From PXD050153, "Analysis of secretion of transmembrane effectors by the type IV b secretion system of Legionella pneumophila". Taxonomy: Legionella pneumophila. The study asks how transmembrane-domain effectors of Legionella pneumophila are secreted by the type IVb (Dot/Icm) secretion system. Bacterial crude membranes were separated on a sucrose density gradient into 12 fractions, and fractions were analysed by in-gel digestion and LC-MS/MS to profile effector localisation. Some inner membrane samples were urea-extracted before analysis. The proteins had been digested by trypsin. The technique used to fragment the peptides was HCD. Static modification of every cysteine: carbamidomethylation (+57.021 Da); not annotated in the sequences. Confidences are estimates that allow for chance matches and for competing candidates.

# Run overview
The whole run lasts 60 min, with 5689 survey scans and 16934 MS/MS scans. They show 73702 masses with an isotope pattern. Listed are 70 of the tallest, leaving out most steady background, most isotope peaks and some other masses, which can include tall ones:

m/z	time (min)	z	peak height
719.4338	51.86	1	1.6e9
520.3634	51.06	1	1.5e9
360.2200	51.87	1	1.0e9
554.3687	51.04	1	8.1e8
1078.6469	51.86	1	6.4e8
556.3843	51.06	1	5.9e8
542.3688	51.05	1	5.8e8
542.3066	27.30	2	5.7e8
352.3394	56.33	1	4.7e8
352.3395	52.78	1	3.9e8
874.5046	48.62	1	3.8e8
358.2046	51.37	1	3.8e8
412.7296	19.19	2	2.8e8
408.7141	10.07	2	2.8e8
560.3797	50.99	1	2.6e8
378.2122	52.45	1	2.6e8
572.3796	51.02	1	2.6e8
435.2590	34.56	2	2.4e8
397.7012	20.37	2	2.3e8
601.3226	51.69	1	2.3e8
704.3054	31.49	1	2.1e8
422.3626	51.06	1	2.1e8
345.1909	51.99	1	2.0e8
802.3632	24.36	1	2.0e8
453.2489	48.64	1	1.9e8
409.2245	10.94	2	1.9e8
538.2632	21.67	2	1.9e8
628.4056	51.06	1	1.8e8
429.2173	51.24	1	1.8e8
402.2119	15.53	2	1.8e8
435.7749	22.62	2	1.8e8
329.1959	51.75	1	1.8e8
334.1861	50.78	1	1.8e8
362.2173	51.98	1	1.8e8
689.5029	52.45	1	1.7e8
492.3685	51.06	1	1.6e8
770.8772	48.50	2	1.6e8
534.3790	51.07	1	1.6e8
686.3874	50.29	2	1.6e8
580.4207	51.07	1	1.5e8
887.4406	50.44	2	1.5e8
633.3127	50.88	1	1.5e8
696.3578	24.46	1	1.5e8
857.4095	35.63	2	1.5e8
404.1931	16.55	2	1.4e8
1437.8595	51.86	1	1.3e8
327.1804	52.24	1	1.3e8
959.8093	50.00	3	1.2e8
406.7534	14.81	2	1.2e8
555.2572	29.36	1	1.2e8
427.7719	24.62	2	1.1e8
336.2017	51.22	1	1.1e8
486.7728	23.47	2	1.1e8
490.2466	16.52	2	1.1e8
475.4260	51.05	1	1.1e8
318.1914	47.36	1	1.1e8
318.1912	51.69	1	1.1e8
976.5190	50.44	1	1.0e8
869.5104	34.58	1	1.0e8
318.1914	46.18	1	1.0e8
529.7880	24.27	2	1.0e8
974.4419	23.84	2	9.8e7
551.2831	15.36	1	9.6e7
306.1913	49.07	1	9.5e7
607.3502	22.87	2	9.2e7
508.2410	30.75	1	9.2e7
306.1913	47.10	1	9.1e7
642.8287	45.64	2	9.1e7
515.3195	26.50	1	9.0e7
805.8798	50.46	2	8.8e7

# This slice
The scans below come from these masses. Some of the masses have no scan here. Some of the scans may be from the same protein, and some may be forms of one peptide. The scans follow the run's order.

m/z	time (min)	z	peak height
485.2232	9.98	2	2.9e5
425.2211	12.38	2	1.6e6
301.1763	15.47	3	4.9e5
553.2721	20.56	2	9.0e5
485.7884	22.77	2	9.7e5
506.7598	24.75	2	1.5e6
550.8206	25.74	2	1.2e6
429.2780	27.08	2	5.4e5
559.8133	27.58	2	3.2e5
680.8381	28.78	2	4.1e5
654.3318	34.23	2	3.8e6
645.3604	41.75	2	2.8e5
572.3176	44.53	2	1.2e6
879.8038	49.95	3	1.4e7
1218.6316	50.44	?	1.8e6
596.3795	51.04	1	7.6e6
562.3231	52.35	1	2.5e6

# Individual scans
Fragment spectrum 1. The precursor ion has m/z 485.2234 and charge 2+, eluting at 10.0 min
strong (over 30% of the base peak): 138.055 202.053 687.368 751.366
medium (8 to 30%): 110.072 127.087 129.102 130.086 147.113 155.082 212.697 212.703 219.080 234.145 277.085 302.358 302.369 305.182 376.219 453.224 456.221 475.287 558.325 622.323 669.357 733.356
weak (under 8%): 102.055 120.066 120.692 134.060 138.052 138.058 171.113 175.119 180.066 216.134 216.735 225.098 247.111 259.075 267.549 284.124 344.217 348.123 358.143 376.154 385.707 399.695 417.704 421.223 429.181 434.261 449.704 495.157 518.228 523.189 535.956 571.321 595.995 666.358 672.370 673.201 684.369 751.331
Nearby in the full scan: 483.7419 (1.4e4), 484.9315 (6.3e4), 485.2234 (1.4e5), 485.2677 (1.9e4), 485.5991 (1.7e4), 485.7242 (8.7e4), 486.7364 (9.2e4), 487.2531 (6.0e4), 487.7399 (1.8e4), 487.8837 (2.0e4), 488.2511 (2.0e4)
Top candidate: AM[Oxidation]EM[Oxidation]VAASK, probability 0.99
Annotated peaks:
y(1) 147.113
y(2) 234.145
y(3) 305.182
y(4) 376.219
y(5) 475.287
y(6) 622.323
y(7) 751.366
y(8)++ 449.704
b(2) 219.080
b(3) 348.123
b(4) 495.157
y(1)-H2O 129.102
y(1)-NH3 130.086
y(2)-H2O 216.134
y(6)-CH4SO 558.325
y(7)-CH4SO 687.368
y(7)-H2O 733.356
y(8)-CH4SO++ 417.704
b(2)-CH4SO 155.082
b(3)-CH4SO 284.124
p-CH4SO++ 453.224
internal EM[Oxidation]V-H2O 358.143
internal EM[Oxidation]V 376.154
internal M[Oxidation]EM[Oxidation]V 523.189
imm(E) 102.055

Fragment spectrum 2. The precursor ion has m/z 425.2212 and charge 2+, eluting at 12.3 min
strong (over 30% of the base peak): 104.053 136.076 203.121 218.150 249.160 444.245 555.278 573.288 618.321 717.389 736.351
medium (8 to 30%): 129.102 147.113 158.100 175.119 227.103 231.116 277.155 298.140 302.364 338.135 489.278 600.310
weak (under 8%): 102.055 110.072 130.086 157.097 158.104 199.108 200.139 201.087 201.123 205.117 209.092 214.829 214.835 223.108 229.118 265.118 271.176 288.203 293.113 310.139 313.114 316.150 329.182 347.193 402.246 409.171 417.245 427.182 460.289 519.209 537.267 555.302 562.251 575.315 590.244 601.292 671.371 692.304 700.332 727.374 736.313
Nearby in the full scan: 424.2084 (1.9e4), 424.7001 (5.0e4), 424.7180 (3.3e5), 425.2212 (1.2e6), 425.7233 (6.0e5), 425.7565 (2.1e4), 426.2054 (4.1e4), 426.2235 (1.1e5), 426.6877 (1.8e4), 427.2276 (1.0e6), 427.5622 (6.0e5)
Top candidate: IYEPEAK, probability 0.99
Annotated peaks:
y(1) 147.113
y(2) 218.150
y(3) 347.193
y(4) 444.245
y(5) 573.288
y(6) 736.351
b(2) 277.155
y(1)-H2O 129.102
y(1)-NH3 130.086
y(2)-H2O 200.139
y(2)-NH3 201.123
y(3)-H2O 329.182
y(5)-H2O 555.278
a(2) 249.160
internal EP-CO 199.108
internal EA 201.087
internal EP-H2O 209.092
internal EP 227.103
internal YE-CO 265.118
internal YE 293.113
internal PEA 298.140
internal EPEA 427.182
internal YEPE 519.209
imm(E) 102.055
imm(Y) 136.076

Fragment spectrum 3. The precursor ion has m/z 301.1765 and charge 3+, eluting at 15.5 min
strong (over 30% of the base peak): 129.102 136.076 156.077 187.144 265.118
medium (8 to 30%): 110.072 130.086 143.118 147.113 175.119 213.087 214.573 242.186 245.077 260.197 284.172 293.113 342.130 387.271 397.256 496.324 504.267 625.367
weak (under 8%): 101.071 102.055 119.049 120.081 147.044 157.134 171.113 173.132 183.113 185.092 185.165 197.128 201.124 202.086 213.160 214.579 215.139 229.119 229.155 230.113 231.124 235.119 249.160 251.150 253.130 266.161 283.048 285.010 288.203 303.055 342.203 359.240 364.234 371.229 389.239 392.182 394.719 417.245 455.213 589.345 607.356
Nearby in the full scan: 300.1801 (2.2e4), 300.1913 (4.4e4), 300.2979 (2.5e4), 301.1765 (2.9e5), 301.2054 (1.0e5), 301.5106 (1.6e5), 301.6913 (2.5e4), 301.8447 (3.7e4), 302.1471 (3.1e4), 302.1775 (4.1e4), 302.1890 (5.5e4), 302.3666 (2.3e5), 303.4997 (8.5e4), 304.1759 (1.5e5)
Top candidate: IYEVIKH, probability 0.99
Annotated peaks:
y(1) 156.077
y(2) 284.172
y(3) 397.256
y(4) 496.324
y(5) 625.367
y(6)++ 394.719
y(2)-H2O 266.161
y(5)-H2O 607.356
a(2) 249.160
internal EVI 342.203
internal YEV 392.182
imm(E) 102.055
imm(H) 110.072
imm(Y) 136.076

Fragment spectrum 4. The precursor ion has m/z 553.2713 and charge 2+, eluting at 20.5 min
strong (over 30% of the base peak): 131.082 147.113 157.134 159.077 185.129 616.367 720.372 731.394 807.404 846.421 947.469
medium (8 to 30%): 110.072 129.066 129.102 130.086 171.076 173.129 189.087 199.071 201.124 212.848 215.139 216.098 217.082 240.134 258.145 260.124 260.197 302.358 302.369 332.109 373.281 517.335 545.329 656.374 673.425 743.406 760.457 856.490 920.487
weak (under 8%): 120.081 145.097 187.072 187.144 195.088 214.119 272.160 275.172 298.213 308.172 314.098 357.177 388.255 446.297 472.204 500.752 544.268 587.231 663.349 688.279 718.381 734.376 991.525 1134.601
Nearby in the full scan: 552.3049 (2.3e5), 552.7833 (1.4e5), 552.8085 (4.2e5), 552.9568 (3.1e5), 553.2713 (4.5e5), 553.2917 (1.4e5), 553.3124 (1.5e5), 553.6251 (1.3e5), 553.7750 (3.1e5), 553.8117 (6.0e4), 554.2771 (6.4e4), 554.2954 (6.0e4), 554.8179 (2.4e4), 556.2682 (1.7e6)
Top candidate: SATDN[Deamidated]AGDLIK, probability 0.99
Annotated peaks:
y(1) 147.113
y(2) 260.197
y(3) 373.281
y(5) 545.329
y(6) 616.367
y(7) 731.394
y(8) 846.421
y(9) 947.469
b(2) 159.077
b(3) 260.124
y(1)-H2O 129.102
y(1)-NH3 130.086
y(10)-H2O++ 500.752
a(2) 131.082
p-H2O++ 544.268
internal AG 129.066
internal N[Deamidated]A 187.072
internal TD-CO 189.087
internal TD-H2O 199.071
internal TD 217.082
internal TDN[Deamidated]-H2O 314.098
internal TDN[Deamidated] 332.109
internal AGDL 357.177

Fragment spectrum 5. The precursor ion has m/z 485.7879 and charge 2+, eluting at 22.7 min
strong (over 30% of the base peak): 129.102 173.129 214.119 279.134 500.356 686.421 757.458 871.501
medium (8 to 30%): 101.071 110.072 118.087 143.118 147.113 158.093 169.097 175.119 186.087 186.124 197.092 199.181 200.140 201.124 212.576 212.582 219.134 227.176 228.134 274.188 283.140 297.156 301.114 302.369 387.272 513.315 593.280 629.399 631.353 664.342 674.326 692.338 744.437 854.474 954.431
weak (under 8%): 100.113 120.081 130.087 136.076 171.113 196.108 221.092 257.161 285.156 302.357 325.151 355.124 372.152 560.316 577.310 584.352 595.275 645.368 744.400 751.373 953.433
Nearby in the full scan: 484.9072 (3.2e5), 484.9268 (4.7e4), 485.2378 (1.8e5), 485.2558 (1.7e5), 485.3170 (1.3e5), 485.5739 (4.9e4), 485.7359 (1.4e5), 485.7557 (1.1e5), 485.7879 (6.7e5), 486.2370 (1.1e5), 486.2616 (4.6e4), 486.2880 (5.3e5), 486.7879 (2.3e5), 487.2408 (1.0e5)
Top candidate: VNAGEIIVR, probability 0.99
Annotated peaks:
y(1) 175.119
y(2) 274.188
y(3) 387.272
y(4) 500.356
y(5) 629.399
y(6) 686.421
y(7) 757.458
y(8) 871.501
b(2) 214.119
b(3) 285.156
y(1)-NH3 158.093
y(8)-NH3 854.474
b(2)-H2O 196.108
b(2)-NH3 197.092
b(4)-NH3 325.151
a(2) 186.124
a(3) 257.161
internal NA 186.087
internal II-CO 199.181
internal II 227.176
internal NAGE 372.152

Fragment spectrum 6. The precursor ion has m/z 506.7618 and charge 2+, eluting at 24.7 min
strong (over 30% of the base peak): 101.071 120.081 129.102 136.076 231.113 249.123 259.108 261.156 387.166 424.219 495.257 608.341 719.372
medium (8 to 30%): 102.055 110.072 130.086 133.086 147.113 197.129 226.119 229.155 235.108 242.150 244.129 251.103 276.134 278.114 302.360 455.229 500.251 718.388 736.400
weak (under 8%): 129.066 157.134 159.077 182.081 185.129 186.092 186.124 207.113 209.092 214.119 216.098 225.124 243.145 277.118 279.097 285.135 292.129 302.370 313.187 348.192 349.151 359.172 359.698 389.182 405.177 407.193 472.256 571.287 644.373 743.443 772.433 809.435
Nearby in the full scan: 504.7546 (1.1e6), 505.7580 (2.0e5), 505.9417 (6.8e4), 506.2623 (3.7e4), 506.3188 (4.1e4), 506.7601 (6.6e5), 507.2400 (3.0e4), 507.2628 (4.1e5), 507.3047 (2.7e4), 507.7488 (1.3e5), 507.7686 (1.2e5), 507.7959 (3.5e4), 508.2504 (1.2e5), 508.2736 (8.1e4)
Top candidate: EFQLAYNK, probability 0.99
Annotated peaks:
y(1) 147.113
y(2) 261.156
y(3) 424.219
y(4) 495.257
y(5) 608.341
y(6) 736.400
b(2) 277.118
b(3) 405.177
y(1)-H2O 129.102
y(1)-NH3 130.086
y(2)-H2O 243.145
y(2)-NH3 244.129
y(3)-NH3 407.193
y(6)-NH3 719.372
b(2)-H2O 259.108
b(3)-H2O 387.166
b(4)-H2O 500.251
b(5)-H2O 571.287
a(1) 102.055
a(2) 249.123
internal LA-CO 157.134
internal LA 185.129
internal AY-CO 207.113
internal AY 235.108
internal QL 242.150
internal FQ 276.134
internal YN 278.114
internal QLA 313.187
internal LAY 348.192
internal AYN 349.151
imm(Q) 101.071
imm(F) 120.081
imm(Y) 136.076

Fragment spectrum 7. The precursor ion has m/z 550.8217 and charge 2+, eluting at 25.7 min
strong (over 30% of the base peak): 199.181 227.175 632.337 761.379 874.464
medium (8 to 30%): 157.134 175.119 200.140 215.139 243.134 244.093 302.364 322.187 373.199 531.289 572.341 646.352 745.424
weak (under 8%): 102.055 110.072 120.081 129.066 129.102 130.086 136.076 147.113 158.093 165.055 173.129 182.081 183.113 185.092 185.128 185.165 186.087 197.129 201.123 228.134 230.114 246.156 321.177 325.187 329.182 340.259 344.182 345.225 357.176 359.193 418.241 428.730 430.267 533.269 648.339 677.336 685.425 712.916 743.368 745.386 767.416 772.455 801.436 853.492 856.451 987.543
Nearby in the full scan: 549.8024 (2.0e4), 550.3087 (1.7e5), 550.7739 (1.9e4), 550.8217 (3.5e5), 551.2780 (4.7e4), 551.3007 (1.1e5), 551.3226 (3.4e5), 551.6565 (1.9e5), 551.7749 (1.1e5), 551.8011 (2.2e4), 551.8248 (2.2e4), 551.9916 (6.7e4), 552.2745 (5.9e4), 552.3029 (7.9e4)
Top candidate: LILETGEVAR, probability 0.99
Annotated peaks:
y(1) 175.119
y(2) 246.156
y(3) 345.225
y(5) 531.289
y(6) 632.337
y(7) 761.379
y(8) 874.464
y(9) 987.543
b(2) 227.175
b(3) 340.259
y(1)-NH3 158.093
y(7)-H2O 743.368
y(8)-H2O 856.451
y(8)-H2O++ 428.730
a(2) 199.181
internal LE-CO 215.139
internal LE 243.134
internal LET 344.182
internal GEVA 357.176
imm(E) 102.055

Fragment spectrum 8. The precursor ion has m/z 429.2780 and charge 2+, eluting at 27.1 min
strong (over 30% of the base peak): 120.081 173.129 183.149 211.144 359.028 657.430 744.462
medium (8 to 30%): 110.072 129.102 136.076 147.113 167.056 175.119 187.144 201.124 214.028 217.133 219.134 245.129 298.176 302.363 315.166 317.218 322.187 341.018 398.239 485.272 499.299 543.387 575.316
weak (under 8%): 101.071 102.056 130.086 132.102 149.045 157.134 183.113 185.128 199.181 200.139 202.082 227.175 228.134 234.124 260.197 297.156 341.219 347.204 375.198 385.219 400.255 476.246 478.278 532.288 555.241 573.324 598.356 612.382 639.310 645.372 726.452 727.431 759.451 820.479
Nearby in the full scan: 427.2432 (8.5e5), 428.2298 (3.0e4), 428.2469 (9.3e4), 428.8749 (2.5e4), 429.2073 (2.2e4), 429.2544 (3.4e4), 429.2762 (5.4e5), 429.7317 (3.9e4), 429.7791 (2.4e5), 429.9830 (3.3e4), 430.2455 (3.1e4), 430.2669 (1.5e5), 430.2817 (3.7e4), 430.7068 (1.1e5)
Top candidate: ISNIIGIK, probability 0.95
Annotated peaks:
y(1) 147.113
y(2) 260.197
y(3) 317.218
y(5) 543.387
y(6) 657.430
y(7) 744.462
b(2) 201.124
b(3) 315.166
b(6) 598.356
y(1)-H2O 129.102
y(1)-NH3 130.086
y(7)-H2O 726.452
y(7)-NH3 727.431
b(2)-H2O 183.113
b(3)-H2O 297.156
a(2) 173.129
internal NII 341.219
internal NIIG 398.239

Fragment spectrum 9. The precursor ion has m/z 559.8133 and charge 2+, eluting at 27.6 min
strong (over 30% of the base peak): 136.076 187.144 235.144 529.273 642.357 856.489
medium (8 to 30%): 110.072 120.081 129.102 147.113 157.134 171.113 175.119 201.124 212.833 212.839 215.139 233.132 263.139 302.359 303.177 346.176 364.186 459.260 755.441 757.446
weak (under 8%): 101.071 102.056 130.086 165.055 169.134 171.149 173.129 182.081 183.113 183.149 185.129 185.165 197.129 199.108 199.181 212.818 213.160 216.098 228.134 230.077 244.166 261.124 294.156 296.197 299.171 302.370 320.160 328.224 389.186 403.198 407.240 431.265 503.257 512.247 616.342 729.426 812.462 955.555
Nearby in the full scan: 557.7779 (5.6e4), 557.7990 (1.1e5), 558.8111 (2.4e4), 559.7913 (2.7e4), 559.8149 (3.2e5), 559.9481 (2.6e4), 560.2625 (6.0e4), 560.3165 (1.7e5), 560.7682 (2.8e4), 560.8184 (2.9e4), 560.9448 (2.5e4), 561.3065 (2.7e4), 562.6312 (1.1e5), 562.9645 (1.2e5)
Top candidate: YVTILPEQR, probability 0.99
Annotated peaks:
y(1) 175.119
y(2) 303.177
y(4) 529.273
y(5) 642.357
y(6) 755.441
y(7) 856.489
y(8) 955.555
b(2) 263.139
b(3) 364.186
y(4)-NH3 512.247
b(3)-H2O 346.176
b(4)-H2O 459.260
a(2) 235.144
internal VT-CO 173.129
internal VT-H2O 183.113
internal TI-CO 187.144
internal TI-H2O 197.129
internal VT 201.124
internal TI 215.139
internal TIL 328.224
imm(Q) 101.071
imm(E) 102.056
imm(Y) 136.076
Probably mixed in: M[Oxidation]LQLLEQAR (2+), giving b(2) 261.124, b(3) 389.186, y(4) 503.257, y(5) 616.342, y(6) 729.426

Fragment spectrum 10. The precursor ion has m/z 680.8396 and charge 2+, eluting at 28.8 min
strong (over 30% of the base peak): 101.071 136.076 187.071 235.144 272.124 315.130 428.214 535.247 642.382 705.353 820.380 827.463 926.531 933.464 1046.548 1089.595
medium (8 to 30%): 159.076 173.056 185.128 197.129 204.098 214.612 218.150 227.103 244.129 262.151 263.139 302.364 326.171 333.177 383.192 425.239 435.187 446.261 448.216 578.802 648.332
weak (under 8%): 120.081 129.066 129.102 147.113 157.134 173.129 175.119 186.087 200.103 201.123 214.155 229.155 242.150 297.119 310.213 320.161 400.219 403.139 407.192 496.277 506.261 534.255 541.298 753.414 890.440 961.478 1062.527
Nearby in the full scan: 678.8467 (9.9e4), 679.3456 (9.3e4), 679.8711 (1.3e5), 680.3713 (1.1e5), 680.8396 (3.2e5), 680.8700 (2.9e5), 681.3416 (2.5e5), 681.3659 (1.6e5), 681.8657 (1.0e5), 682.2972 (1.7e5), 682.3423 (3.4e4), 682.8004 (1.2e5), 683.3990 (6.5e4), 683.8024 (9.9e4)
Top candidate: DAQILDGISGESR, probability 0.99
Annotated peaks:
y(1) 175.119
y(2) 262.151
y(4) 448.216
y(5) 535.247
y(6) 648.332
y(7) 705.353
y(8) 820.380
y(9) 933.464
y(10) 1046.548
b(2) 187.071
b(3) 315.130
b(4) 428.214
b(5) 541.298
y(11)-H2O++ 578.802
b(3)-H2O 297.119
a(2) 159.076
a(4) 400.219
internal IS-CO 173.129
internal AQ 200.103
internal IS 201.123
internal QI-CO 214.155
internal QI 242.150
imm(Q) 101.071
Probably mixed in: DGVYVGQPVLDAK (2+), giving y(1) 147.113, b(2) 173.056, y(2) 218.150, b(3) 272.124, y(3) 333.177, b(4) 435.187, y(4) 446.261, b(5) 534.255, y(6) 642.382, y(8) 827.463, y(9) 926.531, y(10) 1089.595

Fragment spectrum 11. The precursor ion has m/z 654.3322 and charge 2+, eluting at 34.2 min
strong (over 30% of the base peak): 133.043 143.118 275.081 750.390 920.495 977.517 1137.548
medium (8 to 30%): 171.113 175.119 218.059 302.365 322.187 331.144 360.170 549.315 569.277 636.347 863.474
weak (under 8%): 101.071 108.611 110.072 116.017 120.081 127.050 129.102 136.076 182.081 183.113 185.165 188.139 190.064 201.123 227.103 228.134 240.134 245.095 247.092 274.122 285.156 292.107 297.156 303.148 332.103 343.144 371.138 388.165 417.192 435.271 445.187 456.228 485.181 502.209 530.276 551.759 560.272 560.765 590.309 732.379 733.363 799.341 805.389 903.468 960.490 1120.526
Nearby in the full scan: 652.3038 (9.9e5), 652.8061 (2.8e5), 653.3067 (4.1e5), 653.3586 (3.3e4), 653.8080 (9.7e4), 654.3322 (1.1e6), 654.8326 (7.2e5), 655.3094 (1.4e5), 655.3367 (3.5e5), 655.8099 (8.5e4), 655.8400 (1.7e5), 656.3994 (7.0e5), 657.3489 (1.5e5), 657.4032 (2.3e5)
Top candidate: GLCGGLNSNLFR, probability 0.99
Annotated peaks:
y(1) 175.119
y(2) 322.187
y(3) 435.271
y(4) 549.315
y(5) 636.347
y(6) 750.390
y(7) 863.474
y(8) 920.495
y(9) 977.517
y(10) 1137.548
y(10)++ 569.277
b(2) 171.113
b(3) 331.144
b(4) 388.165
b(5) 445.187
y(6)-H2O 732.379
y(6)-NH3 733.363
y(8)-NH3 903.468
y(9)-NH3 960.490
y(10)-NH3 1120.526
y(10)-H2O++ 560.272
y(10)-NH3++ 560.765
a(2) 143.118
a(3) 303.148
a(4) 360.170
a(5) 417.192
internal CG-CO 190.064
internal CG 218.059
internal LN 228.134
internal LC 274.122
internal CGG 275.081
internal GLN 285.156
imm(F) 120.081
imm(C(cam)) 133.043

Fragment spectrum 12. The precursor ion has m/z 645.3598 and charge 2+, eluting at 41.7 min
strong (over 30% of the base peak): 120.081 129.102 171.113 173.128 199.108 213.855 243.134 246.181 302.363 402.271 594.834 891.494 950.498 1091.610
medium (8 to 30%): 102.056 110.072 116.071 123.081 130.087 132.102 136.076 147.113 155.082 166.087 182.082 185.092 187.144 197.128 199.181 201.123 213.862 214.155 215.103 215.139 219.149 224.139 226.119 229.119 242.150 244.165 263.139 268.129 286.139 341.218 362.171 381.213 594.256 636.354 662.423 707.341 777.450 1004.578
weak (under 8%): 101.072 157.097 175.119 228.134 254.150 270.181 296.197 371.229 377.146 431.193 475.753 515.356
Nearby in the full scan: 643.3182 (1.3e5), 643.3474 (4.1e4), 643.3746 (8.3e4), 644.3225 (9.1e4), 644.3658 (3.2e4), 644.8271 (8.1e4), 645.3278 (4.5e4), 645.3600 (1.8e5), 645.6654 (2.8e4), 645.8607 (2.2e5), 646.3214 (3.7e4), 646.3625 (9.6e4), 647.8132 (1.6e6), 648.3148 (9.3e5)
Top candidate: TPSINDFIGVVK, probability 0.99
Annotated peaks:
y(1) 147.113
y(2) 246.181
y(4) 402.271
y(5) 515.356
y(6) 662.423
y(7) 777.450
y(8) 891.494
y(9) 1004.578
y(10) 1091.610
y(11)++ 594.834
b(2) 199.108
b(3) 286.139
y(1)-H2O 129.102
y(1)-NH3 130.087
b(3)-H2O 268.129
b(4)-H2O 381.213
a(2) 171.113
p-H2O++ 636.354
internal GV 157.097
internal SI-CO 173.128
internal PS 185.092
internal SI 201.123
internal IN 228.134
internal IGV 270.181
internal NDF 377.146
imm(F) 120.081

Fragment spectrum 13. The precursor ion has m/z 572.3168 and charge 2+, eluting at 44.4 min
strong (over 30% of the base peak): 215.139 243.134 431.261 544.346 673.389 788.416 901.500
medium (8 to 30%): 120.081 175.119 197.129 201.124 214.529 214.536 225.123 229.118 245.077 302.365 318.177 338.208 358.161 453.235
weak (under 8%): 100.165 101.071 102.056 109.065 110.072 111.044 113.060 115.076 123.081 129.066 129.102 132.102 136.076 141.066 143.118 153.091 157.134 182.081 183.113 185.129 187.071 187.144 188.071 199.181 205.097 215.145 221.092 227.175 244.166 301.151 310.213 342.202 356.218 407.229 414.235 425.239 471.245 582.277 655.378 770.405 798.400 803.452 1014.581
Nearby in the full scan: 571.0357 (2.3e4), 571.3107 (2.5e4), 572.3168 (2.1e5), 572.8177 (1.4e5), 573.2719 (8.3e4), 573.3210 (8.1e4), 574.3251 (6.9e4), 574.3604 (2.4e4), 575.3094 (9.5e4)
Top candidate: ELLDEILE[Methyl]R, probability 0.90
Annotated peaks:
y(1) 175.119
y(2) 318.177
y(3) 431.261
y(4) 544.346
y(5) 673.389
y(6) 788.416
y(7) 901.500
y(8) 1014.581
b(2) 243.134
b(3) 356.218
b(4) 471.245
y(2)-NH3 301.151
y(3)-NH3 414.235
y(5)-H2O 655.378
y(6)-H2O 770.405
b(2)-H2O 225.123
b(3)-H2O 338.208
b(4)-H2O 453.235
b(5)-H2O 582.277
a(1) 102.056
a(2) 215.139
internal LL-CO 199.181
internal LD-CO 201.124
internal LL 227.175
internal LD 229.118
internal DE 245.077
internal LLD 342.202
internal LDE 358.161

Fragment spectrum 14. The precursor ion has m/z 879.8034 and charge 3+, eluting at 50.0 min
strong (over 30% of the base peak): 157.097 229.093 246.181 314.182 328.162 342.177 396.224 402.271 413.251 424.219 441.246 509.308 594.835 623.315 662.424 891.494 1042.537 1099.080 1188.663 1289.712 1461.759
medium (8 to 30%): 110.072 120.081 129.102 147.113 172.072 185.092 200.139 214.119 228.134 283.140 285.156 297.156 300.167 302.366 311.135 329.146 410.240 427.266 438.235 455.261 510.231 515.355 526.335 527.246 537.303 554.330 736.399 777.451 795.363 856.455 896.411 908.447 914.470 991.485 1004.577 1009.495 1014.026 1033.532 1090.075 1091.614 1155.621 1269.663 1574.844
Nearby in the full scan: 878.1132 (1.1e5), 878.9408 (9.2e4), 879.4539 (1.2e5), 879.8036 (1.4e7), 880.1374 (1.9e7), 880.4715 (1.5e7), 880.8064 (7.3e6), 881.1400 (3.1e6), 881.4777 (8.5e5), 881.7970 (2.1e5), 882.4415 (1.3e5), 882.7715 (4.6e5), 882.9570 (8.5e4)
Against scan 12, the neutral mass is about 1347.68 Da heavier. Recurring here: scan 12's y(4), y(5), y(6), y(7), y(8), y(9), y(10) and y(11)++.
Top candidate: VGGNILGSIDHLGDTPSINDFIGVVK, probability 0.99
Annotated peaks:
y(1) 147.113
y(2) 246.181
y(4) 402.271
y(5) 515.355
y(6) 662.424
y(7) 777.451
y(8) 891.494
y(9) 1004.577
y(10) 1091.614
y(11) 1188.663
y(11)++ 594.835
y(12) 1289.712
y(14) 1461.759
y(15) 1574.844
y(16)++ 856.455
y(19)++ 1014.026
y(20)++ 1042.537
y(21)++ 1099.080
y(22)++ 1155.621
y(25)++ 1269.663
b(2) 157.097
b(3) 214.119
b(4) 328.162
b(5) 441.246
b(6) 554.330
y(20)-H2O++ 1033.532
y(21)-H2O++ 1090.075
b(4)-NH3 311.135
b(5)-NH3 424.219
b(6)-NH3 537.303
a(2) 129.102
a(4) 300.167
a(5) 413.251
a(6) 526.335
internal GN 172.072
internal PS 185.092
internal NI-CO 200.139
internal NI 228.134
internal GGN 229.093
internal GNI 285.156
internal GGNI 342.177
internal PSIND 527.246
imm(H) 110.072
imm(F) 120.081

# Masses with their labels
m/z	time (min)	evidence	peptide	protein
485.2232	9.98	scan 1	AM[Oxidation]EM[Oxidation]VAASK	atpG
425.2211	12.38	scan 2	IYEPEAK	atpG
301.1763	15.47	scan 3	IYEVIKH	atpG
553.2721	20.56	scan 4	SATDN[Deamidated]AGDLIK	atpG
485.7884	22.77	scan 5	VNAGEIIVR	rpmA
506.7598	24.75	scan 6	EFQLAYNK	atpG
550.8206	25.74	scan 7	LILETGEVAR	pnp
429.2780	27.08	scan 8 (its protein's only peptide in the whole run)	ISNIIGIK	dapA (rests on one peptide)
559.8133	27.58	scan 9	YVTILPEQR	rpmA
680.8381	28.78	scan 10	DAQILDGISGESR	pnp
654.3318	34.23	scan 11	GLCGGLNSNLFR	atpG
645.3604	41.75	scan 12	TPSINDFIGVVK	atpG
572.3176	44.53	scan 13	ELLDEILE[Methyl]R	atpG
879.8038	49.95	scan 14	VGGNILGSIDHLGDTPSINDFIGVVK	atpG
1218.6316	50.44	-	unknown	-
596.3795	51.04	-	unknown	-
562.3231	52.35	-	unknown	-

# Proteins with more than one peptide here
- Scans 1, 2, 3, 4, 6, 11, 12, 13 and 14: 9 peptides of ATP synthase gamma chain (atpG, Q5ZRA0). These scans cover residues 23-31, 49-55, 86-97, 129-154, 208-223 and 250-268 of its 288 residues.
- Scans 5 and 9: 2 peptides of Large ribosomal subunit protein bL27 (rpmA, Q5ZS69). These scans cover residues 31-39 and 79-87 of its 92 residues.
- Scans 7 and 10: 2 peptides of Polyribonucleotide nucleotidyltransferase (pnp, Q5ZRV8). These scans cover residues 15-24 and 360-372 of its 729 residues.